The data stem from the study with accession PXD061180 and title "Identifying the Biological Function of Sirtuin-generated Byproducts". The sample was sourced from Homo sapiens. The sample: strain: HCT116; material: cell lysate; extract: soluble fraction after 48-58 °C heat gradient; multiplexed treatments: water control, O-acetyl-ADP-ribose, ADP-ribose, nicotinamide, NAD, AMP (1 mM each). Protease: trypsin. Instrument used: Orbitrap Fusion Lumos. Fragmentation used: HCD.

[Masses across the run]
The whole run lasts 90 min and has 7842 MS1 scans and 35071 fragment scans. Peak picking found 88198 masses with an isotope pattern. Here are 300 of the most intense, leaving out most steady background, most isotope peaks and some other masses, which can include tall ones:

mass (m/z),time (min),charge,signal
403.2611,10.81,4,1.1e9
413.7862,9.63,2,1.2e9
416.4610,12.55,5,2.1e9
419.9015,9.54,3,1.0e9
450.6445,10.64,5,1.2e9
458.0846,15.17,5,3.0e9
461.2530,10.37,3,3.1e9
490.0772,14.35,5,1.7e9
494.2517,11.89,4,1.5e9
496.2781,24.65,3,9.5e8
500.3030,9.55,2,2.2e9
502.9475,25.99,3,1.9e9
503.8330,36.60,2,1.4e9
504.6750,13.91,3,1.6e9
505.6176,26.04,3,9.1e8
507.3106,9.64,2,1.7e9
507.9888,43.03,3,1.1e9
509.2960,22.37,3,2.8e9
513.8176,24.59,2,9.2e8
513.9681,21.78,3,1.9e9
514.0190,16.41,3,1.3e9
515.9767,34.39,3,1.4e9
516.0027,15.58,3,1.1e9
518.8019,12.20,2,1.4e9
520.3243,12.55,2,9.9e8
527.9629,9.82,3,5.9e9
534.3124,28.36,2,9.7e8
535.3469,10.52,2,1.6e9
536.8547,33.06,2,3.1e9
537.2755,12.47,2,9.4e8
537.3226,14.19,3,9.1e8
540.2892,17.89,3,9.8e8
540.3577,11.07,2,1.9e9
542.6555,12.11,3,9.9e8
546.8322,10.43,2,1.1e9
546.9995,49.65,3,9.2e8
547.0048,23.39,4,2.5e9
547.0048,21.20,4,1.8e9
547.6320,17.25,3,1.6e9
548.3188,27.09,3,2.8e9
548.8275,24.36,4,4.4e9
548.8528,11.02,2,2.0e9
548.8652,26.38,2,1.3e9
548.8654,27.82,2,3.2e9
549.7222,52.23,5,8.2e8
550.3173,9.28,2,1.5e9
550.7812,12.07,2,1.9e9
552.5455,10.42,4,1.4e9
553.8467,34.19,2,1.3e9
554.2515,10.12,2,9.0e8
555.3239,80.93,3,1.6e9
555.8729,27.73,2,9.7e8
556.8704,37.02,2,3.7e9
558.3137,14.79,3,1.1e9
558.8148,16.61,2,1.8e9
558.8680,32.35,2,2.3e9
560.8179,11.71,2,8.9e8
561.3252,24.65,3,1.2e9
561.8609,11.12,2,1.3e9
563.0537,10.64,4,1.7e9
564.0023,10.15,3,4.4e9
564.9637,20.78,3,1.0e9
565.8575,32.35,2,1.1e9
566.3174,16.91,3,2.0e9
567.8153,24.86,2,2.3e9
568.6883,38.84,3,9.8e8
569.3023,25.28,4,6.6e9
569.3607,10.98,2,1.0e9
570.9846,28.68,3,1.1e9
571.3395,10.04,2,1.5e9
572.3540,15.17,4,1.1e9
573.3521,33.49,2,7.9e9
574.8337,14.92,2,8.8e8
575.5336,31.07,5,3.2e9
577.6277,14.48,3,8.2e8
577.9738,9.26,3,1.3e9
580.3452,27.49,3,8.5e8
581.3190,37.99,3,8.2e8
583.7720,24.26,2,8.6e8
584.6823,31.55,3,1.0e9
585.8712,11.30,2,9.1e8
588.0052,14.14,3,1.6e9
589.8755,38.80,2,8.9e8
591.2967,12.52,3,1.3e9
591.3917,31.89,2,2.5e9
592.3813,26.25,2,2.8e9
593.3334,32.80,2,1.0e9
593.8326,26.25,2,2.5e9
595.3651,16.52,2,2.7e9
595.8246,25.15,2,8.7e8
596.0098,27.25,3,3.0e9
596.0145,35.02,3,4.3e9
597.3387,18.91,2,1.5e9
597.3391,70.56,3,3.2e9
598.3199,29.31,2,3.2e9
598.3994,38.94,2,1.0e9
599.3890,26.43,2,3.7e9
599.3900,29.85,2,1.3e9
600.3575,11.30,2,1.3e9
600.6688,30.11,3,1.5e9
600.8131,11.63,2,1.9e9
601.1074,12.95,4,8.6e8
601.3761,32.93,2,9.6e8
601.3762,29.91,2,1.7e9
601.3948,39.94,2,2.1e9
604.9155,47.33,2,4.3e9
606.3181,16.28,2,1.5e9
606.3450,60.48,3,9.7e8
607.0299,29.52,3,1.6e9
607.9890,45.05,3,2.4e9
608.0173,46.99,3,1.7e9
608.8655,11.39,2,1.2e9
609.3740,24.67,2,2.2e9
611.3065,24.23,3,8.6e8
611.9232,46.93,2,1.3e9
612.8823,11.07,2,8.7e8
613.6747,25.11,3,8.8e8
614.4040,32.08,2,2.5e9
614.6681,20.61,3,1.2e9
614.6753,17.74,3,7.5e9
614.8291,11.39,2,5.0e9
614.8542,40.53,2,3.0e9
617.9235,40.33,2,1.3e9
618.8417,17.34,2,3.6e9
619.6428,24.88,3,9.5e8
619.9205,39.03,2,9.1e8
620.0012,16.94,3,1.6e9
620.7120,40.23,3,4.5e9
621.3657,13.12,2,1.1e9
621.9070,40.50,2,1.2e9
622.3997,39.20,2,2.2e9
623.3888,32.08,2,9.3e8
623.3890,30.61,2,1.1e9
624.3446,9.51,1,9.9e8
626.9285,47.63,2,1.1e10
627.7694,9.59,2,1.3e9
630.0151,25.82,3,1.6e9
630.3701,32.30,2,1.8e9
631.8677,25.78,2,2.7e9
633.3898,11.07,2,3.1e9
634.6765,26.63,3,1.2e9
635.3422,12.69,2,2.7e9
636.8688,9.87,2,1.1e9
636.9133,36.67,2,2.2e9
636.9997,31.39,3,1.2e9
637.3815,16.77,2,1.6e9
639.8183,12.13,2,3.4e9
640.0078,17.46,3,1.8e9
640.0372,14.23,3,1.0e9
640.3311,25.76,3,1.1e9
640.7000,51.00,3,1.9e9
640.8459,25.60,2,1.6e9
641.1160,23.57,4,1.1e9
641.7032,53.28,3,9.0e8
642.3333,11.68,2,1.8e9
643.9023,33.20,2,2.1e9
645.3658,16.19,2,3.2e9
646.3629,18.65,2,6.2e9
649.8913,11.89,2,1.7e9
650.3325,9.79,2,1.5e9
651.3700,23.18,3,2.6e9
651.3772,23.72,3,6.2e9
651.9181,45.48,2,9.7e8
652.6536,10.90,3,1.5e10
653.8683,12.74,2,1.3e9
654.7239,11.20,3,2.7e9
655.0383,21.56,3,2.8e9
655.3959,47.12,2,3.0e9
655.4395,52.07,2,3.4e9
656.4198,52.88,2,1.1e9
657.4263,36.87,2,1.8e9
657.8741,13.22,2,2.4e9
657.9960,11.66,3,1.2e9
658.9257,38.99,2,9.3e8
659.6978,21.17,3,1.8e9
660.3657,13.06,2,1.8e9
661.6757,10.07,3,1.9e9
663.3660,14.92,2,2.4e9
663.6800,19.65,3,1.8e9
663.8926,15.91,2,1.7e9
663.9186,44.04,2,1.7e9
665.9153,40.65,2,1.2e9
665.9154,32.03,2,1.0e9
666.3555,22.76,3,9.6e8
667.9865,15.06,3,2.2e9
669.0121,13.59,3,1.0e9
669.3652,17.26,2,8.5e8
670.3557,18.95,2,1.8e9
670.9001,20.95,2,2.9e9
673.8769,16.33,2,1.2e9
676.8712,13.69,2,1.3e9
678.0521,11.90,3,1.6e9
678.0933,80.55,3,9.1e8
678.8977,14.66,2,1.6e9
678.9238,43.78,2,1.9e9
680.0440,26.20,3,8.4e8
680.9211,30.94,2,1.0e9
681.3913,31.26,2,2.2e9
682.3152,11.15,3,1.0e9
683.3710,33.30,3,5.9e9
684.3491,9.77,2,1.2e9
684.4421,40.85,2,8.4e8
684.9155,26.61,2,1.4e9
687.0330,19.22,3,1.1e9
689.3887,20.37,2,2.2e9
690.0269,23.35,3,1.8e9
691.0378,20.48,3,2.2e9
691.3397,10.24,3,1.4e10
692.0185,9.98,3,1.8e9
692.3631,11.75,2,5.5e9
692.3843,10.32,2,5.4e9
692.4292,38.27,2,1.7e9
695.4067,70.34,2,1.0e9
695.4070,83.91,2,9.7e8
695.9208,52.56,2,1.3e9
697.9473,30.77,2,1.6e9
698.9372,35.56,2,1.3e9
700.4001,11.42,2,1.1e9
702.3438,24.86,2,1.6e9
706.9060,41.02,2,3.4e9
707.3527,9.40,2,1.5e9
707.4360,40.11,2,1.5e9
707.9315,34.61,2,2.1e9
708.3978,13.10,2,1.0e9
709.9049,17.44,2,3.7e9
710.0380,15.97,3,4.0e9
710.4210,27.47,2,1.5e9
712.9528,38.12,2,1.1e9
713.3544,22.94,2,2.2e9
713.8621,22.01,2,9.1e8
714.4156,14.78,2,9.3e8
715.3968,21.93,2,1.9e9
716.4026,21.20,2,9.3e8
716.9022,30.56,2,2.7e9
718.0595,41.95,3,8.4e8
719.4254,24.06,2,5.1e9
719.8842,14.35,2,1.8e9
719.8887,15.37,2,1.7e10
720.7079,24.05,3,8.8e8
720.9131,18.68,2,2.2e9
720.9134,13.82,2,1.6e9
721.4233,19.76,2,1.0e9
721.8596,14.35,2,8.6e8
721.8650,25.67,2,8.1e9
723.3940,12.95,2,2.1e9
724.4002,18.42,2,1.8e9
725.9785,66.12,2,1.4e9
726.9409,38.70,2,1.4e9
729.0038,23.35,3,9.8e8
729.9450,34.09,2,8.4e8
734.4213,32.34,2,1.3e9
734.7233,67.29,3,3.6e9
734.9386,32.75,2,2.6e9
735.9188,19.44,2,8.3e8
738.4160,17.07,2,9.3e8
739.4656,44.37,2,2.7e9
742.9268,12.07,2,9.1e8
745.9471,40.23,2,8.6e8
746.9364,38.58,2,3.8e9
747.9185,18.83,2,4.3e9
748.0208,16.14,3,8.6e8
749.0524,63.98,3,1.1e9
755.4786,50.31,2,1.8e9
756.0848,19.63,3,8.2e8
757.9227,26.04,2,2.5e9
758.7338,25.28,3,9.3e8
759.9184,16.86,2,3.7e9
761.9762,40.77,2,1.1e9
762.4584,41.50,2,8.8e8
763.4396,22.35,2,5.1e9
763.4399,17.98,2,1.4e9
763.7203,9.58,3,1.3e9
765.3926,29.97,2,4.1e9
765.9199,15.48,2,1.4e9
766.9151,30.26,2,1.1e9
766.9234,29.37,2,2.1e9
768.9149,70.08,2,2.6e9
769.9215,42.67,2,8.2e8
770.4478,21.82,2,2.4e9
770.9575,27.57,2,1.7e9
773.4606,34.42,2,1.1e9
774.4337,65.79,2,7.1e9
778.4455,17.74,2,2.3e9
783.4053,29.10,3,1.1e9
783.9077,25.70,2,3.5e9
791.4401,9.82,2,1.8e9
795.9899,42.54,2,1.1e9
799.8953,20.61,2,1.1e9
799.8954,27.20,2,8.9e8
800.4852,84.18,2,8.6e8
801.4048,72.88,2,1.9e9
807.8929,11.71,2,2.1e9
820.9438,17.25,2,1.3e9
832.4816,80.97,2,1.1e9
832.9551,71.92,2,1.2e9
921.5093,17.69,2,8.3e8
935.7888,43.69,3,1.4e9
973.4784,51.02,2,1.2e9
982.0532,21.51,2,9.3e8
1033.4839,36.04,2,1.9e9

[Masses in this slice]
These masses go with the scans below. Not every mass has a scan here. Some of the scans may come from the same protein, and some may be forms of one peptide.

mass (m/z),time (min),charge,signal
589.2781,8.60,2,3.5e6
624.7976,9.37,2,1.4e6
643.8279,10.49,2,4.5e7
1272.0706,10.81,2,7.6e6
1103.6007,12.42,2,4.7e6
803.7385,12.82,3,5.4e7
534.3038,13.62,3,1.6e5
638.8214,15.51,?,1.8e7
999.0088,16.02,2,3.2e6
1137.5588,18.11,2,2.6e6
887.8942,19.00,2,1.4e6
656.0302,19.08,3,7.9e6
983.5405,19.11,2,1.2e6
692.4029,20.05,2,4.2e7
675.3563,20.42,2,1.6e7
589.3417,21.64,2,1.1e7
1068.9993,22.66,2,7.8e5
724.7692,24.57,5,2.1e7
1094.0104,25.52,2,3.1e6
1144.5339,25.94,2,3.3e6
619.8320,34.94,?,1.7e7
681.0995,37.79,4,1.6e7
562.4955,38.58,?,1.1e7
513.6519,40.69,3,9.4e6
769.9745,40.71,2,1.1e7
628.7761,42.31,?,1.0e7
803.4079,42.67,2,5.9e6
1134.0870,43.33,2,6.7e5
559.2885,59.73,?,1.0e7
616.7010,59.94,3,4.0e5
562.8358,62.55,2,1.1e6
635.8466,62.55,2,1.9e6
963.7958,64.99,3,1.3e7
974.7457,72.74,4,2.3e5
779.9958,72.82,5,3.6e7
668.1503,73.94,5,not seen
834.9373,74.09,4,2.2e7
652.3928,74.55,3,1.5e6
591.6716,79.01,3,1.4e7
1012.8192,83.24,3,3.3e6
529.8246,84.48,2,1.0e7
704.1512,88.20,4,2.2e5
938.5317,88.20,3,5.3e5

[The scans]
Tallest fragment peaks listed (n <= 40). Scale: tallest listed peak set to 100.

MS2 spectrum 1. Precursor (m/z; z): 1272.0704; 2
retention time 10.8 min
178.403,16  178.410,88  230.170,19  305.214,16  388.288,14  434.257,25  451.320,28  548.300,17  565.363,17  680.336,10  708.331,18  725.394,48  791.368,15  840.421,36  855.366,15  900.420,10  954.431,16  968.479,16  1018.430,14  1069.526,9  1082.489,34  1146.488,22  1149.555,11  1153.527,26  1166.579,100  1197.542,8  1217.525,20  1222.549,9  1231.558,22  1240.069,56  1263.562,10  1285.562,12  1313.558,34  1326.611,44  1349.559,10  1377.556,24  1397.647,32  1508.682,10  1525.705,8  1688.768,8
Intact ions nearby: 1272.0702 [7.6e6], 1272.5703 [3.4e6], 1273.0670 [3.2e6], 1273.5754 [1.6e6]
Peptide: [+304.2071]-ENC[+57.0215]M[+15.9949]YQAC[+57.0215]PTQDC[+57.0215]NK[+304.2071]
Reliability: confident, 99%
Ion assignments:
ion	m/z
y(7)	1166.579
precursor-CH4SO²⁺	1240.069
y(3)	725.394
y(8)	1326.611
y(4)	840.421
b(6)-CH4SO	1082.489
b(8)-CH4SO	1313.558
y(9)	1397.647
y(1)	451.320
b(7)-CH4SO	1153.527
b(1)	434.257
b(8)	1377.556
b(6)	1146.488
b(7)	1217.525
b(3)	708.331
y(2)	565.363
b(2)	548.300
b(5)-CH4SO	954.431
y(5)	968.479
intact tag	305.214
b(4)	855.366
b(4)-CH4SO	791.368
b(5)	1018.430
y(7)-NH3	1149.555
precursor-NH3²⁺	1263.562
a(8)	1349.559
a(3)	680.336
y(10)-NH3	1508.682
y(6)	1069.526
y(10)	1525.705
y(11)	1688.768

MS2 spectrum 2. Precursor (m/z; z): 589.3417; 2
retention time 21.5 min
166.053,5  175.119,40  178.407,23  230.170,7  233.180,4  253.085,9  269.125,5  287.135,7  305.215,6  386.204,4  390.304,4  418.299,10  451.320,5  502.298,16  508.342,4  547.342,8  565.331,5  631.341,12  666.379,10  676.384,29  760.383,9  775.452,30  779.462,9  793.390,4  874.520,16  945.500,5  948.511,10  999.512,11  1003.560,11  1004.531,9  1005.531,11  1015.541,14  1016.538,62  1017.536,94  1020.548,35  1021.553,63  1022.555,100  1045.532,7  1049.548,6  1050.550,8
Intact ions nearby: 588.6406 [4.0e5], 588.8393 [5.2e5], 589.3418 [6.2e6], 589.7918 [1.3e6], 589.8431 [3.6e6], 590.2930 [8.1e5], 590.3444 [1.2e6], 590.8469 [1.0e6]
Peptide: [+304.2071]-LEEVVER
Reliability: fairly confident, 90%
Alternative assignments: [+304.2071]-IEEVVER, doubtful, 10%
Ion assignments for the leading candidate:
ion	m/z
y(1)	175.119
b(4)	775.452
b(3)	676.384
y(4)	502.298
b(5)	874.520
y(5)	631.341
b(6)	1003.560
b(1)	418.299
y(6)	760.383
b(2)	547.342
y(2)-NH3	287.135
intact tag	305.215
y(3)-NH3	386.204
a(1)	390.304

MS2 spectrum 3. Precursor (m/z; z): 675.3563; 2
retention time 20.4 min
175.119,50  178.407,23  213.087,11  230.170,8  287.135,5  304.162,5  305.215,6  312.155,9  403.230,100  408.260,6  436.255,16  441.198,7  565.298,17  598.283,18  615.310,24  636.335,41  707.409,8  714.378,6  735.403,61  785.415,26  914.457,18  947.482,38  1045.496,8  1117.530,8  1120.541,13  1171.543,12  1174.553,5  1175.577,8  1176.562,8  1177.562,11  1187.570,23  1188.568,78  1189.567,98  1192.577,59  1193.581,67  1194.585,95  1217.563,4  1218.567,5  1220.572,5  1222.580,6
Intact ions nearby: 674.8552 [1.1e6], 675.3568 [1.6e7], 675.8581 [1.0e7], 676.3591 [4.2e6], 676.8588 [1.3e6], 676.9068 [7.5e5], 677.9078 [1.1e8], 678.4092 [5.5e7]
Peptide: [+304.2071]-MEAVPDVER
Reliability: confident, 99%
Ion assignments:
ion	m/z
y(3)	403.230
b(4)	735.403
y(1)	175.119
b(3)	636.335
b(6)	947.482
y(7)	785.415
y(5)	615.310
y(8)	914.457
y(5)-NH3	598.283
b(2)	565.298
b(1)	436.255
int. PD	213.087
int. VPD	312.155
a(4)	707.409
int. PDVE	441.198
y(6)	714.378
intact tag	305.215
a(1)	408.260
y(2)-NH3	287.135
y(2)	304.162

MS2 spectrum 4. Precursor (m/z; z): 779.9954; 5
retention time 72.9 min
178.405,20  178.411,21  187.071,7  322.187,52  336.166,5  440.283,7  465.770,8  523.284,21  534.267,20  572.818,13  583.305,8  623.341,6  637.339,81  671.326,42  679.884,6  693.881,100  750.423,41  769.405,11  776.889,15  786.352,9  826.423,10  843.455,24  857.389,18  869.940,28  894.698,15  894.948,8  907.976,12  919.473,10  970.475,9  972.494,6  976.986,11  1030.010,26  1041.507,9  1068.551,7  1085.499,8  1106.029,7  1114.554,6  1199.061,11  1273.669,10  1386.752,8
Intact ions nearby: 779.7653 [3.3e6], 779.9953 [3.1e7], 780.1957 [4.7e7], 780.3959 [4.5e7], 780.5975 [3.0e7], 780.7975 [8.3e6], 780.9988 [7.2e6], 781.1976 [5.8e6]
Peptide: [+304.2071]-LRPSGDDVELIGEEEDVSVYDIADHPDFRFR picked at isotope +1
Reliability: fairly confident, 90%
Ion assignments:
ion	m/z
b(10)²⁺	693.881
b(9)²⁺	637.339
y(2)	322.187
b(11)²⁺	750.423
b(16)²⁺	1030.010
b(13)²⁺	843.455
b(7)²⁺	523.284
b(8)²⁺	572.818
b(14)²⁺	907.976
b(9)	1273.669
b(6)²⁺	465.770
b(10)	1386.752
int. GE	187.071
b(15)²⁺	972.494
b(18)-NH3²⁺	1114.554

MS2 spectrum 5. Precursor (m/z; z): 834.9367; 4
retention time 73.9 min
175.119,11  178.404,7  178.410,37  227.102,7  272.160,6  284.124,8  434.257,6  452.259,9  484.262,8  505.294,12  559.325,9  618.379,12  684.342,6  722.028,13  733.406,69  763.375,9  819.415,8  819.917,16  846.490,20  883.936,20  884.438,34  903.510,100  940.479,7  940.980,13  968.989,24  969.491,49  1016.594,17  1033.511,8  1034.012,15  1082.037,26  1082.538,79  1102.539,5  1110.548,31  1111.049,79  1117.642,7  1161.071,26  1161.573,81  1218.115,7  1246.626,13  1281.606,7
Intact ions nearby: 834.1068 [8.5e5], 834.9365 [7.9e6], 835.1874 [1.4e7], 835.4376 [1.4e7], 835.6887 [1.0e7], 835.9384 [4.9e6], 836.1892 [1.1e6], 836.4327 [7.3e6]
Peptide: [+304.2071]-EALDLGITGPEGIEISRPEELEAEATHR
Reliability: confident, 99%
Ion assignments:
ion	m/z
b(6)	903.510
y(20)²⁺ iso1	1111.049
b(4)	733.406
y(17)²⁺ iso1	969.491
y(15)²⁺ iso1	884.438
y(20)²⁺	1110.548
y(19)²⁺	1082.037
y(21)²⁺	1161.071
y(17)²⁺	968.989
y(15)²⁺	883.936
b(5)	846.490
b(7)	1016.594
y(14)²⁺ iso1	819.917
y(18)²⁺ iso1	1034.012
y(16)²⁺ iso1	940.980
b(3)	618.379
b(2)	505.294
y(1)	175.119
int. GPE	284.124
y(14)²⁺	819.415
y(4)	484.262
y(18)²⁺	1033.511
y(16)²⁺	940.479
y(11)	1281.606
b(8)	1117.642
int. PE	227.102
b(1)	434.257
int. GIT	272.160
y(6)	684.342

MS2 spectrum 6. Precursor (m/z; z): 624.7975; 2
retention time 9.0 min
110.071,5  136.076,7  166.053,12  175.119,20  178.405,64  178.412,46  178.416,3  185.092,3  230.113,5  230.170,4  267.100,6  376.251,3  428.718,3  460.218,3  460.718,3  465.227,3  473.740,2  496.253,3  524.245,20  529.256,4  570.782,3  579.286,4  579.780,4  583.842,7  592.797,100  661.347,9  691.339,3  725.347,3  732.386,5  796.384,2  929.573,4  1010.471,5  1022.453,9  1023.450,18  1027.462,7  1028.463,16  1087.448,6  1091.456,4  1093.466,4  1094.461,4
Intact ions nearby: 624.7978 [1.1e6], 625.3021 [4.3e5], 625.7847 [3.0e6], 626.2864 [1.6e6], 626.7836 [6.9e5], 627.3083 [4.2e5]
Peptide: [+304.2071]-AM[+15.9949]SDAYDR
Reliability: tentative, 60%
Ion assignments:
ion	m/z
precursor-CH4SO²⁺	592.797
y(1)	175.119
y(4)	524.245
b(4)-CH4SO	661.347
imm(Y)	136.076
b(7)-CH4SO	1010.471
b(5)-CH4SO	732.386
b(1)	376.251
b(4)	725.347
b(5)	796.384

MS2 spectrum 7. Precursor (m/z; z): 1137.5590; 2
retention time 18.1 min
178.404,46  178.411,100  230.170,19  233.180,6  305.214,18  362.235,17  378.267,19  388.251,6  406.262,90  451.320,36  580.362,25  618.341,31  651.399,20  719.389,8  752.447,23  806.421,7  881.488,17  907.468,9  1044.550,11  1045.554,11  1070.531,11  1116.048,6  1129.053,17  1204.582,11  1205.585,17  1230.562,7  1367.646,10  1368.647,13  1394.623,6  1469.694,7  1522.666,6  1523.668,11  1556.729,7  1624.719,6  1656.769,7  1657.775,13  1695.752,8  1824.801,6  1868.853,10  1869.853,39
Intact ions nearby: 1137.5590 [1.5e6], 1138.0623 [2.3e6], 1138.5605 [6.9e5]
Peptide: [+304.2071]-TPDTSTYC[+57.0215]YETAEK[+304.2071]
Reliability: confident, 99%
Ion assignments:
ion	m/z
b(1)	406.262
y(1)	451.320
b(3)	618.341
y(2)	580.362
y(4)	752.447
y(3)	651.399
a(1)	378.267
intact tag	305.214
precursor-NH3²⁺	1129.053
y(5)	881.488
y(11) iso1	1657.775
y(8) iso1	1368.647
b(7)	1070.531
y(6) iso1	1045.554
y(7)	1204.582
y(6)	1044.550
b(10) iso1	1523.668
y(8)	1367.646
y(13)	1868.853
b(6)	907.468
b(4)	719.389
y(11)	1656.769
b(8)	1230.562
b(5)	806.421
b(10)	1522.666

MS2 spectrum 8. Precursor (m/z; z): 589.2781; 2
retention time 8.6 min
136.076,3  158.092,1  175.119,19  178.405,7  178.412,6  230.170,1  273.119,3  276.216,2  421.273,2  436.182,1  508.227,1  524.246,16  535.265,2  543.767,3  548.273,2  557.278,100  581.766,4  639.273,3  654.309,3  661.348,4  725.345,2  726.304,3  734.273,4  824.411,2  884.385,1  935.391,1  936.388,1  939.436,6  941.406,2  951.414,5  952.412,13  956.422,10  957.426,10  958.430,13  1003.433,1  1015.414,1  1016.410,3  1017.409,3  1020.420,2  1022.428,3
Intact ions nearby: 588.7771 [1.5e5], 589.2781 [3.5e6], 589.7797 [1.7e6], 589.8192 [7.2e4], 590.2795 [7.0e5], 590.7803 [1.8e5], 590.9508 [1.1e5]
Peptide: [+304.2071]-M[+15.9949]SDAYDR
Reliability: confident, 99%
Ion assignments:
ion	m/z
precursor-CH4SO²⁺	557.278
y(1)	175.119
y(4)	524.246
b(6)-CH4SO	939.436
b(4)-CH4SO	661.348
b(3)	654.309
y(5)	639.273
imm(Y)	136.076
y(6)	726.304
y(2)-NH3	273.119
b(4)	725.345
b(5)-CH4SO	824.411
b(6)	1003.433
y(1)-NH3	158.092
y(3)-NH3	436.182

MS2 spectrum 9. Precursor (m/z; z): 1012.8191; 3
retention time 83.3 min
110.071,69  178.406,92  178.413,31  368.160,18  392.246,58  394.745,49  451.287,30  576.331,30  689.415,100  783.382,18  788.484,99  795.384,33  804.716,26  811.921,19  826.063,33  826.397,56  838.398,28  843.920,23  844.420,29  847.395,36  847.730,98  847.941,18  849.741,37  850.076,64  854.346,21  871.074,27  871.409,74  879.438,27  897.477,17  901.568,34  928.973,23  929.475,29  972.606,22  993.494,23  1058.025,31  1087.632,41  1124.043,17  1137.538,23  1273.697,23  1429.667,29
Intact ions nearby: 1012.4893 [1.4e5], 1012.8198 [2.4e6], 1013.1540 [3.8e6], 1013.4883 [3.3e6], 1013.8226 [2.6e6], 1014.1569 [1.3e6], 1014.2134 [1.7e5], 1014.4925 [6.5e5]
Peptide: [+304.2071]-SPSIVLADADM[+15.9949]EHAVEQC[+57.0215]HEALFF
Reliability: confident, 98%
Ion assignments:
ion	m/z
b(4)	689.415
b(5)	788.484
imm(H)	110.071
b(1)	392.246
b(8)	1087.632
b(6)	901.568
b(3)	576.331
b(13)²⁺ iso1	844.420
b(15)²⁺ iso1	929.475
b(14)²⁺	879.438
b(15)²⁺	928.973
b(10)	1273.697
b(16)²⁺	993.494
b(13)²⁺	843.920
b(18)²⁺	1137.538
b(7)	972.606

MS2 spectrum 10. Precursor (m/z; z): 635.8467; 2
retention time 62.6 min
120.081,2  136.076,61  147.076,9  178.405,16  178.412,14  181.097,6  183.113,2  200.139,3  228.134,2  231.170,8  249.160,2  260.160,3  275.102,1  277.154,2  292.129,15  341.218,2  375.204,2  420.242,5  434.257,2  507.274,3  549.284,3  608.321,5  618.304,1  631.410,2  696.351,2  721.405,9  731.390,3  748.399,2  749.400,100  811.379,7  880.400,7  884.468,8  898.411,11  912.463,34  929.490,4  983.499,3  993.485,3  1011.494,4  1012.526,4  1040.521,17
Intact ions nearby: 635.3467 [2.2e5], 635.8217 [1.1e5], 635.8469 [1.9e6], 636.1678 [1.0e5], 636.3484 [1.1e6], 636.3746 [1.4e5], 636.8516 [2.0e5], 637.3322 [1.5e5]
Peptide: [+304.2071]-DSELYQVL
Reliability: confident, 98%
Ion assignments:
ion	m/z
b(4)	749.400
imm(Y)	136.076
b(5)	912.463
b(6)	1040.521
int. YQ	292.129
a(4)	721.405
y(2)	231.170
a(5)	884.468
a(3)	608.321
b(1)	420.242
a(6)	1012.526
int. QV-CO	200.139
b(2)	507.274
b(4)-H2O	731.390
y(3)-H2O	341.218
int. LY-CO	249.160
int. QV	228.134
int. LY	277.154
b(3)-H2O	618.304

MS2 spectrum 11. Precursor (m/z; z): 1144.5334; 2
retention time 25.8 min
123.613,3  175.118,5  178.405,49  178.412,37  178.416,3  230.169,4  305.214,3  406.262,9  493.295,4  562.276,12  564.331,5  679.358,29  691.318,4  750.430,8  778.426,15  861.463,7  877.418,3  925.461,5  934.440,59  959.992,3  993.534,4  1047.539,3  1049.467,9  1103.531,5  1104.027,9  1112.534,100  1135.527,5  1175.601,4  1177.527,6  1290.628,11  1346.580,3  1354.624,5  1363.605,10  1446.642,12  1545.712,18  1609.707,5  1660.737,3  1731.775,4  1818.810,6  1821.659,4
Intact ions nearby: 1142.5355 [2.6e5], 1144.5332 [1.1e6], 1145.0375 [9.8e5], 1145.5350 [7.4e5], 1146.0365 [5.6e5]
Peptide: [+304.2071]-TSADVM[+15.9949]WQDGSVEC[+57.0215]NIR
Reliability: confident, 99%
Ion assignments:
ion	m/z
precursor-CH4SO²⁺	1112.534
y(8)	934.440
b(4)	679.358
y(13)-CH4SO	1545.712
b(5)	778.426
y(4)	562.276
y(12)-CH4SO	1446.642
b(9)-CH4SO	1290.628
y(11)	1363.605
y(9)	1049.467
b(1)	406.262
a(5)	750.430
b(6)-CH4SO	861.463
y(10)	1177.527
y(16)-CH4SO	1818.810
b(9)	1354.624
y(13)	1609.707
b(6)	925.461
precursor-H2O²⁺	1135.527
b(3)	564.331
y(1)	175.118
b(2)	493.295
y(15)-CH4SO	1731.775
b(8)-CH4SO	1175.601
y(5)	691.318
y(14)-CH4SO	1660.737
intact tag	305.214
b(7)-CH4SO	1047.539
y(7)	877.418
y(11)-NH3	1346.580

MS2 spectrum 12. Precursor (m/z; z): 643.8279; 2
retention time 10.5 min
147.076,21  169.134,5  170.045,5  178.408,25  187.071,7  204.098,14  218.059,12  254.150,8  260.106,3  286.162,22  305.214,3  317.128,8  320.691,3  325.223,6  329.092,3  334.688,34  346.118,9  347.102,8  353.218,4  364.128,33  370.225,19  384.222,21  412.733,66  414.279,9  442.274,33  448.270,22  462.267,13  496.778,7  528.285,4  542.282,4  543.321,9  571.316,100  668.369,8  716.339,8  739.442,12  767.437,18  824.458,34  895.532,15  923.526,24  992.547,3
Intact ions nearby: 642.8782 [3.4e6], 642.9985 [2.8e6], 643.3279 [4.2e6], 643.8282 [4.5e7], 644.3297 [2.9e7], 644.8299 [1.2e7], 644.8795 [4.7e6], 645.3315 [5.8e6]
Peptide: [+304.2071]-HEPVGVC[+57.0215]GQ
Reliability: confident, 99%
Ion assignments:
ion	m/z
b(2)	571.316
b(5)²⁺	412.733
b(5)	824.458
y(3)	364.128
b(1)	442.274
b(6)	923.526
y(1)	147.076
b(4)²⁺	384.222
b(4)	767.437
a(6)	895.532
y(2)	204.098
b(6)²⁺	462.267
int. C[+57.0215]G	218.059
a(4)	739.442
y(3)-H2O	346.118
a(2)	543.321
a(1)	414.279
y(7)	716.339
int. PVG	254.150
b(3)	668.369
y(3)-NH3	347.102
int. GVC[+57.0215]	317.128
y(2)-NH3	187.071
b(7)²⁺	542.282
int. PVGV	353.218
intact tag	305.214
int. VC[+57.0215]	260.106

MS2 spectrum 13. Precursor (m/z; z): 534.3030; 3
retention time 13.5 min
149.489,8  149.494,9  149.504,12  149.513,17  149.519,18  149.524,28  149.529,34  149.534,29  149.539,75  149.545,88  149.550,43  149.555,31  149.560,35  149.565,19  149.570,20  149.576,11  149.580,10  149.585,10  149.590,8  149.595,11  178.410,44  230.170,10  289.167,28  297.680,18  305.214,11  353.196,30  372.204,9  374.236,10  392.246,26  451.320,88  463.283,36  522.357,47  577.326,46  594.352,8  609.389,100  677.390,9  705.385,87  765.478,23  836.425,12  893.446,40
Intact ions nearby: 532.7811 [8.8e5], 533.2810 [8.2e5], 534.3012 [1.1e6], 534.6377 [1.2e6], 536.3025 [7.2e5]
Peptide: [+304.2071]-SANQMGVSAK[+304.2071]
Reliability: confident, 99%
Ion assignments:
ion	m/z
y(3)	609.389
y(1)	451.320
b(4)	705.385
y(2)	522.357
b(3)	577.326
b(6)	893.446
b(2)	463.283
b(1)	392.246
y(5)	765.478
b(5)	836.425
intact tag	305.214
y(5)-H2O²⁺	374.236
a(4)	677.390

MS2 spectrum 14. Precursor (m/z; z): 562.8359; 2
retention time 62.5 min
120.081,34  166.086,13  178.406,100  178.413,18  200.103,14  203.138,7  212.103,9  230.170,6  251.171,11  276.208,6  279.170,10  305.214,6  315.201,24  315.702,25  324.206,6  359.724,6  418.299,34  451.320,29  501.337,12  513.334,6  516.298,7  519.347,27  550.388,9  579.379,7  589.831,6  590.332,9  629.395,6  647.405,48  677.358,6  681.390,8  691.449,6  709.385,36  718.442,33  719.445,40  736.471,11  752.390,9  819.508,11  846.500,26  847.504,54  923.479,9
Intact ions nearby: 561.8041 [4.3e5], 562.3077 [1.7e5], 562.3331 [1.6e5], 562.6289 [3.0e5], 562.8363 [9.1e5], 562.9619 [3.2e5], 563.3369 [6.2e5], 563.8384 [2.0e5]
Peptide: [+304.2071]-LTQAQIF
Reliability: confident, 99%
Ion assignments:
ion	m/z
b(3)	647.405
imm(F)	120.081
b(1)	418.299
b(4)	718.442
b(2)	519.347
b(5)	846.500
y(1)	166.086
b(2)-H2O	501.337
y(2)	279.170
b(3)-H2O	629.395
intact tag	305.214

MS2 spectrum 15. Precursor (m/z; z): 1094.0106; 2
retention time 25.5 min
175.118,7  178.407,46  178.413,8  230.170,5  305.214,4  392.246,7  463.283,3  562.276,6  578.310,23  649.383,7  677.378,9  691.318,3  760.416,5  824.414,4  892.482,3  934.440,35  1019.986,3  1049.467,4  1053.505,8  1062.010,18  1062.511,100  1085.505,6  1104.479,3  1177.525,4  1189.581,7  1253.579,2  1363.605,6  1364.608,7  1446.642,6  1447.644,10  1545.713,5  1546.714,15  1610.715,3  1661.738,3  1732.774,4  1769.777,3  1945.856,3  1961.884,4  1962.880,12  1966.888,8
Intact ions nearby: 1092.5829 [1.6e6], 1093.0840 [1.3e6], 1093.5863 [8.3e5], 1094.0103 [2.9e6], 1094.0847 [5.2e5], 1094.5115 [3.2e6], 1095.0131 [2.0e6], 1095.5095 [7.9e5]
Against scan 11, the neutral mass is about 101.05 Da lighter. Recurring here: that scan's y(1), y(4), y(5), y(8), y(9), y(10) and y(11). Shifted by that mass: scan 11's b(2) to 392.246 (b(1) here), b(3) to 463.283 (b(2) here), b(4) to 578.310 (b(3) here), b(5) to 677.378 (b(4) here), b(6) to 824.414 (b(5) here).
Peptide: [+304.2071]-SADVM[+15.9949]WQDGSVEC[+57.0215]NIR
Reliability: confident, 99%
Ion assignments:
ion	m/z
y(8)	934.440
b(3)	578.310
precursor-CH4SO²⁺	1062.010
b(4)	677.378
b(1)	392.246
y(11) iso1	1364.608
a(4)	649.383
b(8)-CH4SO	1189.581
y(1)	175.118
y(4)	562.276
y(11)	1363.605
y(12)-CH4SO	1446.642
precursor-NH3²⁺	1085.505
b(5)-CH4SO	760.416
y(13)-CH4SO	1545.713
b(5)	824.414
y(9)	1049.467
y(10)	1177.525
intact tag	305.214
b(2)	463.283
y(5)	691.318
b(8)	1253.579

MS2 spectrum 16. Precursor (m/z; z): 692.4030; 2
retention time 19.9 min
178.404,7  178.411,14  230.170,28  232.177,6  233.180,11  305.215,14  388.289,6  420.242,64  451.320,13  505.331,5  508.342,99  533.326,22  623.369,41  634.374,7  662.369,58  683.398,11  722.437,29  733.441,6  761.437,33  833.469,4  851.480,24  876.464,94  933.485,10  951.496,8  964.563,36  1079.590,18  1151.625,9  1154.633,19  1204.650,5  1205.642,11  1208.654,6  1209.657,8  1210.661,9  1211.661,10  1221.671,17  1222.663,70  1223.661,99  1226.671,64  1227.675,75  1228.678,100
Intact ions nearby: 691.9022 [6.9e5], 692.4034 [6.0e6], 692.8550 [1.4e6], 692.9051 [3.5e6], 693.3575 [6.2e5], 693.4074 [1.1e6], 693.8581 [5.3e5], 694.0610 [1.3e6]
Peptide: [+304.2071]-DIEAAEK[+304.2071]
Reliability: tentative, 45%
Ion assignments:
ion	m/z
b(1)	420.242
b(3)	662.369
y(6)	964.563
y(4)	722.437
y(5)	851.480
b(2)	533.326
intact tag	305.215
y(1)	451.320
precursor-H2O²⁺	683.398
b(6)	933.485
a(3)	634.374
a(2)	505.331
y(5)-H2O	833.469

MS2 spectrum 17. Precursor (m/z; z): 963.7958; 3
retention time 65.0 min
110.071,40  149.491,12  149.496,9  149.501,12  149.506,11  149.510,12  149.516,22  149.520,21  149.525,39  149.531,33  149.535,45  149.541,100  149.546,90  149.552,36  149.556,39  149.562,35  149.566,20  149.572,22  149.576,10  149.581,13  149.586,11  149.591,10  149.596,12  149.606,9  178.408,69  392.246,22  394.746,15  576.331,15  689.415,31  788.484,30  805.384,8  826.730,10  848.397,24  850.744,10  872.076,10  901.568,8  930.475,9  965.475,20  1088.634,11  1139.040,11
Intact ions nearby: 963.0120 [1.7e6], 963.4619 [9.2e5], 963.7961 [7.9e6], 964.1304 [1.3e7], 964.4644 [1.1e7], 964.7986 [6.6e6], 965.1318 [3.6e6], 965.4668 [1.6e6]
Compared with scan 9, the neutral mass is about 147.07 Da lighter. Recurring here: scan 9's b(1), b(3), b(4), b(5) and b(6).
Peptide: [+304.2071]-SPSIVLADADM[+15.9949]EHAVEQC[+57.0215]HEALF
Reliability: tentative, 60%
Ion assignments:
ion	m/z
imm(H)	110.071
b(4)	689.415
b(5)	788.484
b(1)	392.246
b(3)	576.331
b(6)	901.568

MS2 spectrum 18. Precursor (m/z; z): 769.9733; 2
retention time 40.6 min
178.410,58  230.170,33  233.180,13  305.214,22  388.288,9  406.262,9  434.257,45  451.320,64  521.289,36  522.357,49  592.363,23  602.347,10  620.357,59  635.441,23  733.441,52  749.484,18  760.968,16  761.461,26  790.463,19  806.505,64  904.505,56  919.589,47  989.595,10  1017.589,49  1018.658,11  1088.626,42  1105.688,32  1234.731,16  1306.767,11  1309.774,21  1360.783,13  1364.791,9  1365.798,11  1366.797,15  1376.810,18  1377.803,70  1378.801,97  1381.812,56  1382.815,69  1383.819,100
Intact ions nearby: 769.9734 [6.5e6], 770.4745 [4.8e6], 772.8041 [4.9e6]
Peptide: [+304.2071]-ESVLGNLAK[+304.2071]
Reliability: confident, 99%
Ion assignments:
ion	m/z
y(1)	451.320
y(5)	806.505
b(3)	620.357
b(6)	904.505
b(4)	733.441
y(2)	522.357
b(7)	1017.589
y(6)	919.589
b(1)	434.257
b(8)	1088.626
b(2)	521.289
y(8)	1105.688
precursor-NH3²⁺	761.461
y(3)	635.441
a(3)	592.363
intact tag	305.214
b(5)	790.463
y(4)	749.484
precursor-H2O²⁺	760.968
y(7)	1018.658
b(3)-H2O	602.347
a(7)	989.595
a(1)	406.262

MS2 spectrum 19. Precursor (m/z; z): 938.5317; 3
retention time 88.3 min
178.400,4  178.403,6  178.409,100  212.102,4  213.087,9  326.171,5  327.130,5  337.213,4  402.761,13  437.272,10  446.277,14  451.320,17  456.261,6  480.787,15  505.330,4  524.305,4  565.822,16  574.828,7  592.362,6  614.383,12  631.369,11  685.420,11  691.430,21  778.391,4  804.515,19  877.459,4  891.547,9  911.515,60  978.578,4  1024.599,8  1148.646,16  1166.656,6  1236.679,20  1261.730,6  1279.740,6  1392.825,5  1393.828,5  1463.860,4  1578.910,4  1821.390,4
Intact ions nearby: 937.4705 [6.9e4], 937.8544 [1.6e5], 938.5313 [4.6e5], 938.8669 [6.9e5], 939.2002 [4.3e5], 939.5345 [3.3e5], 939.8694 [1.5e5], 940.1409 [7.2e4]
Peptide: [+304.2071]-SLSVLSSSTIIANPDIPEAYK[+304.2071]
Reliability: confident, 99%
Ion assignments:
ion	m/z
y(5)	911.515
b(4)	691.430
y(8)	1236.679
b(5)	804.515
y(1)	451.320
b(9)-H2O	1148.646
y(2)	614.383
y(3)	685.420
int. PD	213.087
b(6)	891.547
y(6)	1024.599
y(5)²⁺	456.261
b(10)	1279.740
b(10)-H2O	1261.730
b(9)	1166.656
b(3)	592.362
int. NPD	327.130
b(11) iso1	1393.828
int. PDI	326.171
b(11)	1392.825
int. NP	212.102
b(2)	505.330
b(7)	978.578
b(12)	1463.860

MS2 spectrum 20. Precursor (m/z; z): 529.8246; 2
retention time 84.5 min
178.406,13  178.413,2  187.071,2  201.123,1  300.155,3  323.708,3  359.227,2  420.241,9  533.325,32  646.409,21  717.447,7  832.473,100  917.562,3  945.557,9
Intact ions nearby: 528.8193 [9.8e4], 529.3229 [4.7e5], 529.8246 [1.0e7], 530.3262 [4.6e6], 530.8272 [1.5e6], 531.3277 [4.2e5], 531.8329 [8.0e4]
Peptide: unassigned

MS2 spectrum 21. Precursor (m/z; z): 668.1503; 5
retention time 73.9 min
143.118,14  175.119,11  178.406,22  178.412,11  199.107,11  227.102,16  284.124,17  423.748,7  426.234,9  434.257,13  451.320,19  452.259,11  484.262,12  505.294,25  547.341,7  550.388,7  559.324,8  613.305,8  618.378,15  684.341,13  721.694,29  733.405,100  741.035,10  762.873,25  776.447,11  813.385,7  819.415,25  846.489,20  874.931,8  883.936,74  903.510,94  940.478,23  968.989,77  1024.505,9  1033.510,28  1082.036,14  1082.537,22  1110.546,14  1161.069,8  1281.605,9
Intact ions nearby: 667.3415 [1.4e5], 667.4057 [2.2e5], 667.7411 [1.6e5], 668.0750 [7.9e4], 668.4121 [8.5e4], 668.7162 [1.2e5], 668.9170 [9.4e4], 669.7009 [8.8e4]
The same neutral mass as scan 5, at another charge and at about the same time. Recurring here: that scan's y(14)²⁺, y(15)²⁺, y(16)²⁺, y(17)²⁺, y(18)²⁺, y(19)²⁺, y(20)²⁺ and y(21)²⁺.
Peptide: [+304.2071]-EALDLGITGPEGIEISRPEELEAEATHR
Reliability: confident, 99%
Ion assignments:
ion	m/z
b(4)	733.405
b(6)	903.510
y(17)²⁺	968.989
y(15)²⁺	883.936
y(19)³⁺	721.694
y(18)²⁺	1033.510
y(14)²⁺	819.415
y(13)²⁺	762.873
b(2)	505.294
y(16)²⁺	940.478
y(19)²⁺ iso1	1082.537
b(5)	846.489
int. GPE	284.124
int. PE	227.102
b(3)	618.378
y(20)²⁺	1110.546
y(19)²⁺	1082.036
y(6)	684.341
b(1)	434.257
y(4)	484.262
int. PE-CO	199.107
y(1)	175.119
y(11)	1281.605
y(18)-H2O²⁺	1024.505
y(5)	613.305
y(21)²⁺	1161.069
y(15)-H2O²⁺	874.931
y(7)	813.385

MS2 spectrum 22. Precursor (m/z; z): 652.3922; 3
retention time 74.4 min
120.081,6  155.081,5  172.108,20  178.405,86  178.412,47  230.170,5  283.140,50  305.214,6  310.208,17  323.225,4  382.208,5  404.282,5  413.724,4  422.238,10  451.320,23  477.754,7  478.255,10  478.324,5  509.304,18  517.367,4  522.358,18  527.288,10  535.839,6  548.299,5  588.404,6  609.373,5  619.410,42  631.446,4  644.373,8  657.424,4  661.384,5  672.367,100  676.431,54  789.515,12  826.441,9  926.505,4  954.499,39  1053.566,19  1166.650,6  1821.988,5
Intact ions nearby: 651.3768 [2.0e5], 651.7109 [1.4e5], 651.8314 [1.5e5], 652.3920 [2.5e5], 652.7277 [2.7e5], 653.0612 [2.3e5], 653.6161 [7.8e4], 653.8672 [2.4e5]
Peptide: [+304.2071]-GFYPGQVLIGPAK[+304.2071]
Reliability: confident, 99%
Ion assignments:
ion	m/z
b(3)	672.367
y(4)	676.431
int. PGQ	283.140
y(3)	619.410
b(6)	954.499
y(1)	451.320
b(7)	1053.566
y(2)	522.358
b(2)	509.304
y(3)²⁺	310.208
y(5)	789.515
b(5)	826.441
a(3)	644.373
b(8)	1166.650
imm(F)	120.081
intact tag	305.214
int. PGQV	382.208
int. PG	155.081
a(6)	926.505

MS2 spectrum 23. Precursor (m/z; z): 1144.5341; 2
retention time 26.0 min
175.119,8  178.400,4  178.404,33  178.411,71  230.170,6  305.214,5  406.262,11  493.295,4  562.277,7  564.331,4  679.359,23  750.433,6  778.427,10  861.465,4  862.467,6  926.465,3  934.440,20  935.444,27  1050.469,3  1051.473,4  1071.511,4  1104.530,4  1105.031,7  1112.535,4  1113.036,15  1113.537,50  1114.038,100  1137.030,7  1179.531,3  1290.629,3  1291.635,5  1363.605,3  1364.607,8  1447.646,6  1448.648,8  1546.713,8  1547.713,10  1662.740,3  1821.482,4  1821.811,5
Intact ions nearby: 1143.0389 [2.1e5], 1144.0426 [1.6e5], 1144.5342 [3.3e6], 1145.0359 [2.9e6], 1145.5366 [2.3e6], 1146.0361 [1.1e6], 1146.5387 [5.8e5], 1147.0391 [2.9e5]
Same precursor as scan 11 and at about the same time. The peaks in common include scan 11's b(2), b(3), b(4), b(5), y(1), y(4), y(8) and y(11).
Peptide: [+304.2071]-TSADVM[+15.9949]WQDGSVEC[+57.0215]NIR
Reliability: confident, 99%
Ion assignments:
ion	m/z
b(4)	679.359
y(8)	934.440
b(1)	406.262
b(5)	778.427
y(1)	175.119
y(4)	562.277
a(5)	750.433
intact tag	305.214
b(2)	493.295
b(3)	564.331
b(6)-CH4SO	861.465
precursor-CH4SO²⁺	1112.535
b(9)-CH4SO	1290.629
y(11)	1363.605

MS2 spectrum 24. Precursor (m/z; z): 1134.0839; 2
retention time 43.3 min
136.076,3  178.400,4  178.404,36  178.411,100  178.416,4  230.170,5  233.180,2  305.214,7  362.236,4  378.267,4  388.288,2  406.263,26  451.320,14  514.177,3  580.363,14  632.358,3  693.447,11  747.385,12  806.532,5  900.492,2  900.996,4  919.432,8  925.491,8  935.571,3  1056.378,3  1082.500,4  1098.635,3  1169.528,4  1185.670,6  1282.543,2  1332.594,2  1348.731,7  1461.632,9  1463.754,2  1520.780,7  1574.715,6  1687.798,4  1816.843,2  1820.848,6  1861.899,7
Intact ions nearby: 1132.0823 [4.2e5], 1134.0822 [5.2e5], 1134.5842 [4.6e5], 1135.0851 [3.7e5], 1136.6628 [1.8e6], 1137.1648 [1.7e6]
Peptide: [+304.2071]-TPEDGDYSYEIIEK[+304.2071]
Reliability: confident, 99%
Ion assignments:
ion	m/z
b(1)	406.263
y(2)	580.363
y(1)	451.320
b(4)	747.385
y(3)	693.447
b(10)	1461.632
b(6)	919.432
y(10)	1520.780
y(13)	1861.899
y(8)	1348.731
intact tag	305.214
y(7)	1185.670
b(11)	1574.715
y(4)	806.532
a(1)	378.267
b(12)	1687.798
b(8)	1169.528
b(7)	1082.500
y(5)	935.571
y(6)	1098.635
imm(Y)	136.076
int. PEDGD	514.177
b(3)	632.358
b(13)	1816.843
y(9)	1463.754
b(9)	1332.594

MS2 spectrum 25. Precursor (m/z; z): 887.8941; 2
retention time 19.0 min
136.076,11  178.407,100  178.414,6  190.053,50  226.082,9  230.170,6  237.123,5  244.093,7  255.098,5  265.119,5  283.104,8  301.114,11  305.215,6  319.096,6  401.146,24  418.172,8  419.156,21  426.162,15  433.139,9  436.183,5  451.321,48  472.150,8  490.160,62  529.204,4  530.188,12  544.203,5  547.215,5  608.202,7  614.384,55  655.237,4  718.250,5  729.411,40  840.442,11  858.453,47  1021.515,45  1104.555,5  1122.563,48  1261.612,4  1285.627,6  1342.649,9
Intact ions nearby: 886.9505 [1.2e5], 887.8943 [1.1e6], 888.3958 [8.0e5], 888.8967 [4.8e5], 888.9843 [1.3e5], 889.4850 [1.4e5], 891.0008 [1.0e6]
Peptide: [+42.0106]-M[+15.9949]ENGYTYEDYK[+304.2071]
Reliability: confident, 99%
Ion assignments:
ion	m/z
b(4)	490.160
y(2)	614.384
b(1)	190.053
y(6)	1122.563
y(1)	451.321
y(4)	858.453
y(5)	1021.515
y(3)	729.411
b(4)-CH4SO	426.162
imm(Y)	136.076
y(4)-H2O	840.442
int. ENG	301.114
b(3)	433.139
int. EN-H2O	226.082
y(8)	1342.649
int. ENG-H2O	283.104
b(4)-H2O	472.150
int. EN	244.093
b(2)	319.096
y(7)	1285.627
intact tag	305.215
int. YT	265.119
int. NGYT	436.183
y(6)-H2O	1104.555
int. YT-CO	237.123
b(2)-CH4SO	255.098

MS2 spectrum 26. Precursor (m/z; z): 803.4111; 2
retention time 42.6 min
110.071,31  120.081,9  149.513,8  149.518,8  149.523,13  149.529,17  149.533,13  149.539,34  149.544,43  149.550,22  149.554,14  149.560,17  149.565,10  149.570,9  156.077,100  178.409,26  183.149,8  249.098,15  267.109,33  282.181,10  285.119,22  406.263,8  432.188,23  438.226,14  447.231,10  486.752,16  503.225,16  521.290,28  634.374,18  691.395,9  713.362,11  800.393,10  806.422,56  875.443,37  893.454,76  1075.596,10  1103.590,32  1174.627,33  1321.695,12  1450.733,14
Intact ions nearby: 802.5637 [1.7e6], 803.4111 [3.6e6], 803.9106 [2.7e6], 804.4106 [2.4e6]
Peptide: [+304.2071]-TDLGDSPLAFEH
Reliability: confident, 99%
Ion assignments:
ion	m/z
y(1)	156.077
b(6)	893.454
b(5)	806.422
b(6)-H2O	875.443
b(9)	1174.627
y(2)-H2O	267.109
b(8)	1103.590
imm(H)	110.071
b(2)	521.290
y(3)	432.188
y(2)	285.119
b(3)	634.374
y(4)	503.225
b(11)	1450.733
b(10)	1321.695
y(6)	713.362
y(7)	800.393
a(8)	1075.596
int. PLA	282.181
b(4)	691.395
imm(F)	120.081
b(1)	406.263

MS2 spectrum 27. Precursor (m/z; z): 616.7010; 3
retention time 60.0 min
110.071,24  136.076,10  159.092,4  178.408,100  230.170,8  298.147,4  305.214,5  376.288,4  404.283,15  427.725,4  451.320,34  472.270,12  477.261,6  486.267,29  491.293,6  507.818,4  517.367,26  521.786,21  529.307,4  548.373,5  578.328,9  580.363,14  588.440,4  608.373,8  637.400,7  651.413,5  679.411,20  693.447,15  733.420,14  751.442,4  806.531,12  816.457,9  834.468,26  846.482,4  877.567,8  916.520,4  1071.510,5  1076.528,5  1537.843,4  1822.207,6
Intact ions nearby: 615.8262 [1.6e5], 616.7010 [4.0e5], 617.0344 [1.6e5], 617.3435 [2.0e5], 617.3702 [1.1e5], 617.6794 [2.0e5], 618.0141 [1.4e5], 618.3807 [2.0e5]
Peptide: [+304.2071]-WLETHALLEK[+304.2071]
Reliability: confident, 99%
Ion assignments:
ion	m/z
y(1)	451.320
b(5)²⁺	486.267
b(4)	834.468
imm(H)	110.071
b(6)²⁺	521.786
y(9)²⁺	679.411
y(3)	693.447
y(2)	580.363
b(3)	733.420
y(4)	806.531
b(7)²⁺	578.328
b(4)-H2O	816.457
y(5)	877.567
b(5)-H2O²⁺	477.261
b(1)	491.293
intact tag	305.214
y(6)²⁺	507.818
imm(W)	159.092

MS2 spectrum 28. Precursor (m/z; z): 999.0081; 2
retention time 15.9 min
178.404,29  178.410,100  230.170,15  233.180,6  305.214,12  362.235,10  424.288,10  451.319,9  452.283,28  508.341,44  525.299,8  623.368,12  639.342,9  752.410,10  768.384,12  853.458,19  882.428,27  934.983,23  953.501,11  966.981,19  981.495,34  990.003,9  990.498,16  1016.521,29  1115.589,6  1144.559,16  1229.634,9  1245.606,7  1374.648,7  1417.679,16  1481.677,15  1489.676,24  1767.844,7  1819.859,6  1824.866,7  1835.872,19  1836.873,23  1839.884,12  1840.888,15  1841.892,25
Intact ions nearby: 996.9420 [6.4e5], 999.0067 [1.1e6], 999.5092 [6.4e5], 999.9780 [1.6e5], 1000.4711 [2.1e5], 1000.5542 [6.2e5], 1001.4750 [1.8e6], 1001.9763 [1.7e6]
Peptide: [+304.2071]-GYNENVYTEDGK[+304.2071]
Reliability: confident, 99%
Ion assignments:
ion	m/z
y(2)	508.341
b(6)	981.495
y(6)	1016.521
b(5)	882.428
b(10)	1489.676
y(5)	853.458
b(7)	1144.559
precursor-NH3²⁺	990.498
y(3)	623.368
intact tag	305.214
b(4)	768.384
a(6)	953.501
b(1)	362.235
y(4)	752.410
b(3)	639.342
precursor-H2O²⁺	990.003
y(1)	451.319
y(8)	1229.634
b(2)	525.299
b(8)	1245.606
b(9)	1374.648
y(7)	1115.589

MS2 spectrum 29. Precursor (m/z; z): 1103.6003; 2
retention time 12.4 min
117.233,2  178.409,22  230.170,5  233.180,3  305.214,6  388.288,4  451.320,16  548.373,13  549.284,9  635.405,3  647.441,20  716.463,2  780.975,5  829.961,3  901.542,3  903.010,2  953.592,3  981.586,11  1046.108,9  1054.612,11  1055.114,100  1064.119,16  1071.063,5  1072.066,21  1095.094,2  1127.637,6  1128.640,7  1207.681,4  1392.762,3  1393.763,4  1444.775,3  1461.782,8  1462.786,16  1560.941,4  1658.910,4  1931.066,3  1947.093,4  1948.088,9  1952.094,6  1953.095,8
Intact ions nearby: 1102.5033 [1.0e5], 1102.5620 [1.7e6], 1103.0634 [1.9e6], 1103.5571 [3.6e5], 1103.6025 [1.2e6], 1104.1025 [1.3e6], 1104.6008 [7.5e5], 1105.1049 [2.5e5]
Peptide: [+304.2071]-EDK[+304.2071]PEGQS[+79.9663]PVK[+304.2071]
Reliability: confident, 99%
Ion assignments:
ion	m/z
y(3)	647.441
y(1)	451.320
b(3)	981.586
precursor-H3PO4²⁺	1054.612
b(2)	549.284
b(8)-H3PO4	1461.782
y(8)-H3PO4 iso1	1128.640
intact tag	305.214
y(8)-H3PO4	1127.637
b(5)	1207.681
b(7) iso1	1393.763
y(6)-H3PO4	901.542
a(3)	953.592
b(7)	1392.762
precursor-NH3²⁺	1095.094
y(4)-H3PO4	716.463

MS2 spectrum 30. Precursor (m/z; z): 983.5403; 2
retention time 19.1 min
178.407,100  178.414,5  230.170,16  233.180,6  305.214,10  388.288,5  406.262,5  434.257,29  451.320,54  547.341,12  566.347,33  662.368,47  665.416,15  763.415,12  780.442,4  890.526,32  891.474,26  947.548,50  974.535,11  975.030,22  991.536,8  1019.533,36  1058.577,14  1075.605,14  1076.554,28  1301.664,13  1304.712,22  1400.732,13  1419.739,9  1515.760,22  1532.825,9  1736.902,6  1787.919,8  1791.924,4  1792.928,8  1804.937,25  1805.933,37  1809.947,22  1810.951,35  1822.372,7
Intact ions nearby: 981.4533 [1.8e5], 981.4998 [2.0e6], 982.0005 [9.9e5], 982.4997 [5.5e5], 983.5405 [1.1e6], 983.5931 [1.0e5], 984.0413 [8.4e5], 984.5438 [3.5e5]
Peptide: [+304.2071]-ELDTQQGPQVDK[+304.2071]
Reliability: confident, 99%
Ion assignments:
ion	m/z
y(1)	451.320
y(6)	947.548
b(3)	662.368
b(6)	1019.533
y(2)	566.347
y(5)	890.526
b(1)	434.257
b(7)	1076.554
b(5)	891.474
b(11)	1515.760
y(9)	1304.712
precursor-NH3²⁺	975.030
y(3)	665.416
y(7)	1075.605
y(7)-NH3	1058.577
b(9)	1301.664
b(10)	1400.732
b(4)	763.415
b(2)	547.341
precursor-H2O²⁺	974.535
intact tag	305.214
y(11)	1532.825
y(10)	1419.739
a(6)	991.536
a(1)	406.262

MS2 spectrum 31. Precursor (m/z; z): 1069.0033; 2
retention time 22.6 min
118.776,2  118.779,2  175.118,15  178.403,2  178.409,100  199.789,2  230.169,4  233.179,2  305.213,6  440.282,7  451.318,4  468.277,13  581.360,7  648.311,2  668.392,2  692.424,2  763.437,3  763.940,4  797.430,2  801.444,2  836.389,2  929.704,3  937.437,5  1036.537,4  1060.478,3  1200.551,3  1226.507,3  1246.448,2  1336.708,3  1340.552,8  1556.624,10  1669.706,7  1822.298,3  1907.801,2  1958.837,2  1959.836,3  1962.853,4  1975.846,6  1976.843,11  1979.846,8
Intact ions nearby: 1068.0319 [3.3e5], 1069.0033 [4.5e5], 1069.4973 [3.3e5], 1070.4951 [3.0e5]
Peptide: [+304.2071]-YISENC[+57.0215]ETSTMNIDR
Reliability: fairly confident, 90%
Ion assignments:
ion	m/z
y(1)	175.118
b(1)	468.277
y(13)	1556.624
y(11)	1340.552
y(14)	1669.706
b(2)	581.360
a(1)	440.282
intact tag	305.213
y(8)	937.437
b(14)	1962.853
y(10)	1226.507
precursor-NH3²⁺	1060.478
b(7)	1200.551
y(5)	648.311
b(4)	797.430
y(7)	836.389
b(3)	668.392

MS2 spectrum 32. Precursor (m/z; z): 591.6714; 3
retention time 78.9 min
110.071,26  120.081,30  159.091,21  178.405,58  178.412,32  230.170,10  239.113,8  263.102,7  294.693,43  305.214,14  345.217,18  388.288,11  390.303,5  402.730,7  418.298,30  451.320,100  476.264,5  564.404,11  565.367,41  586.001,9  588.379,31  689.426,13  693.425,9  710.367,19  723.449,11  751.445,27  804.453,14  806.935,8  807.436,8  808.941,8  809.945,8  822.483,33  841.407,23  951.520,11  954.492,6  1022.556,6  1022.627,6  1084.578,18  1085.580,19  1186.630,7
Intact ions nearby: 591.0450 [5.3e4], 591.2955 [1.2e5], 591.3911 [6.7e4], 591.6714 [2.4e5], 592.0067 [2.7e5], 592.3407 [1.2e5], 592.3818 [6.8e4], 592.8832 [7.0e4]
Peptide: [+304.2071]-LFWAFDTHK[+304.2071]
Reliability: confident, 99%
Ion assignments:
ion	m/z
y(1)	451.320
y(2)²⁺	294.693
b(2)	565.367
b(4)	822.483
y(2)	588.379
imm(F)	120.081
b(1)	418.298
b(3)	751.445
imm(H)	110.071
imm(W)	159.091
b(6) iso1	1085.580
b(6)	1084.578
y(3)²⁺	345.217
intact tag	305.214
y(4)	804.453
y(3)	689.426
y(5)	951.520
a(3)	723.449
int. TH	239.113
y(4)²⁺	402.730
int. FD	263.102
y(6)	1022.556
a(1)	390.303
y(5)²⁺	476.264

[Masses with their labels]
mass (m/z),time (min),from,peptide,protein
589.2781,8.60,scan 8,[+304.2071]-M[+15.9949]SDAYDR,PNP
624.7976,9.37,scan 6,[+304.2071]-AM[+15.9949]SDAYDR (uncertain),"PNP, if the peptide is right"
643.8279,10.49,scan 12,[+304.2071]-HEPVGVC[+57.0215]GQ,ALDH1B1 (or a close relative)
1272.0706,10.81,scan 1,[+304.2071]-ENC[+57.0215]M[+15.9949]YQAC[+57.0215]PTQDC[+57.0215]NK[+304.2071],RPA1
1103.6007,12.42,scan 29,[+304.2071]-EDK[+304.2071]PEGQS[+79.9663]PVK[+304.2071],UBE2O
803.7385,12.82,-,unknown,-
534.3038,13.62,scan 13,[+304.2071]-SANQMGVSAK[+304.2071],MED27
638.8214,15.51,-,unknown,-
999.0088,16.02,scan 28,[+304.2071]-GYNENVYTEDGK[+304.2071],MED27
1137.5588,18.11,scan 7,[+304.2071]-TPDTSTYC[+57.0215]YETAEK[+304.2071],MAP1B
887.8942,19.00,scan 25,[+42.0106]-M[+15.9949]ENGYTYEDYK[+304.2071],PNP
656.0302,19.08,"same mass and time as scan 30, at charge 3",[+304.2071]-ELDTQQGPQVDK[+304.2071],ALDH1B1
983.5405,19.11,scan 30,[+304.2071]-ELDTQQGPQVDK[+304.2071],ALDH1B1
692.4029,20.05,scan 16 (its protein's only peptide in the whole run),[+304.2071]-DIEAAEK[+304.2071] (only a guess),"CEP15, if the peptide is right (rests on one peptide)"
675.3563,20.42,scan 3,[+304.2071]-MEAVPDVER,UBE2O
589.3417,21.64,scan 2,[+304.2071]-LEEVVER,ALDH1B1 (or a close relative)
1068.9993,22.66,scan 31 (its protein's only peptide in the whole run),[+304.2071]-YISENC[+57.0215]ETSTMNIDR,EHMT2 (rests on one peptide)
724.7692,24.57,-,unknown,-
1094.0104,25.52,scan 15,[+304.2071]-SADVM[+15.9949]WQDGSVEC[+57.0215]NIR,UBE2O
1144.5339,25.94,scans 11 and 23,[+304.2071]-TSADVM[+15.9949]WQDGSVEC[+57.0215]NIR,UBE2O
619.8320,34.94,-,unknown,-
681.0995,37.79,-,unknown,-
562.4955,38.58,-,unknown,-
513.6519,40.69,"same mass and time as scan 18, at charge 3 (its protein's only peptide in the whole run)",[+304.2071]-ESVLGNLAK[+304.2071],GPT2 (rests on one peptide)
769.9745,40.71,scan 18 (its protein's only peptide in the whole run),[+304.2071]-ESVLGNLAK[+304.2071],GPT2 (rests on one peptide)
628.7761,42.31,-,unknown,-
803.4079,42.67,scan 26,[+304.2071]-TDLGDSPLAFEH,SORL1
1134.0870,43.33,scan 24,[+304.2071]-TPEDGDYSYEIIEK[+304.2071],MAP1B
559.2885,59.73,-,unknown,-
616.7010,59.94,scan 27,[+304.2071]-WLETHALLEK[+304.2071],UBE2O
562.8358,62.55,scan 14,[+304.2071]-LTQAQIF,PNP
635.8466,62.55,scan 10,[+304.2071]-DSELYQVL,DPYSL5
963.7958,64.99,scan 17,[+304.2071]-SPSIVLADADM[+15.9949]EHAVEQC[+57.0215]HEALF (uncertain),"ALDH1B1, if the peptide is right"
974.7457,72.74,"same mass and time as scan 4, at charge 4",[+304.2071]-LRPSGDDVELIGEEEDVSVYDIADHPDFRFR picked at isotope +1,UBE2O
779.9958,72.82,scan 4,[+304.2071]-LRPSGDDVELIGEEEDVSVYDIADHPDFRFR picked at isotope +1,UBE2O
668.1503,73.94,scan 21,[+304.2071]-EALDLGITGPEGIEISRPEELEAEATHR,DPYSL5
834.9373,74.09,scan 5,[+304.2071]-EALDLGITGPEGIEISRPEELEAEATHR,DPYSL5
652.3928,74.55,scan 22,[+304.2071]-GFYPGQVLIGPAK[+304.2071],UBE2O
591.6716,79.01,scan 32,[+304.2071]-LFWAFDTHK[+304.2071],SORL1
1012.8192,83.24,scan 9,[+304.2071]-SPSIVLADADM[+15.9949]EHAVEQC[+57.0215]HEALFF,ALDH1B1
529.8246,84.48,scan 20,unknown,-
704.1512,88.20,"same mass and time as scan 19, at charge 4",[+304.2071]-SLSVLSSSTIIANPDIPEAYK[+304.2071],RPA1
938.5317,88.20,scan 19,[+304.2071]-SLSVLSSSTIIANPDIPEAYK[+304.2071],RPA1

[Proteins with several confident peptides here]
- Scans 1 and 19: 2 peptides of Replication protein A 70 kDa DNA-binding subunit (RPA1, P27694). These scans cover residues 390-410 and 474-488 of its 616 residues.
- Scans 2, 9, 12 and 30: 4 peptides of Aldehyde dehydrogenase X, mitochondrial (ALDH1B1, P30837). These scans cover residues 173-181, 290-313, 353-364 and 430-436 of its 517 residues. 2 of the peptides could also come from a close relative. Scan 17 may belong here too.
- Scans 3, 4, 11, 15, 22, 23, 27 and 29: 7 peptides of (E3-independent) E2 ubiquitin-conjugating enzyme (UBE2O, Q9C0C9). These scans cover residues 259-271, 553-569, 624-654, 879-887, 889-899 and 1145-1154 of its 1292 residues.
- Scans 5, 10 and 21: 2 peptides of Dihydropyrimidinase-related protein 5 (DPYSL5, Q9BPU6). These scans cover residues 171-178 and 204-231 of its 564 residues.
- Scans 7 and 24: 2 peptides of Microtubule-associated protein 1B (MAP1B, P46821). These scans cover residues 1932-1945 and 2034-2047 of its 2468 residues.
- Scans 8, 14 and 25: 3 peptides of Purine nucleoside phosphorylase (PNP, P00491). These scans cover residues 1-11, 42-48 and 162-168 of its 289 residues. Scan 6 may belong here too.
- Scans 13 and 28: 2 peptides of Mediator of RNA polymerase II transcription subunit 27 (MED27, Q6P2C8). These scans cover residues 136-145 and 216-227 of its 311 residues.
- Scans 26 and 32: 2 peptides of Sortilin-related receptor (SORL1, Q92673). These scans cover residues 1782-1790 and 1824-1835 of its 2214 residues.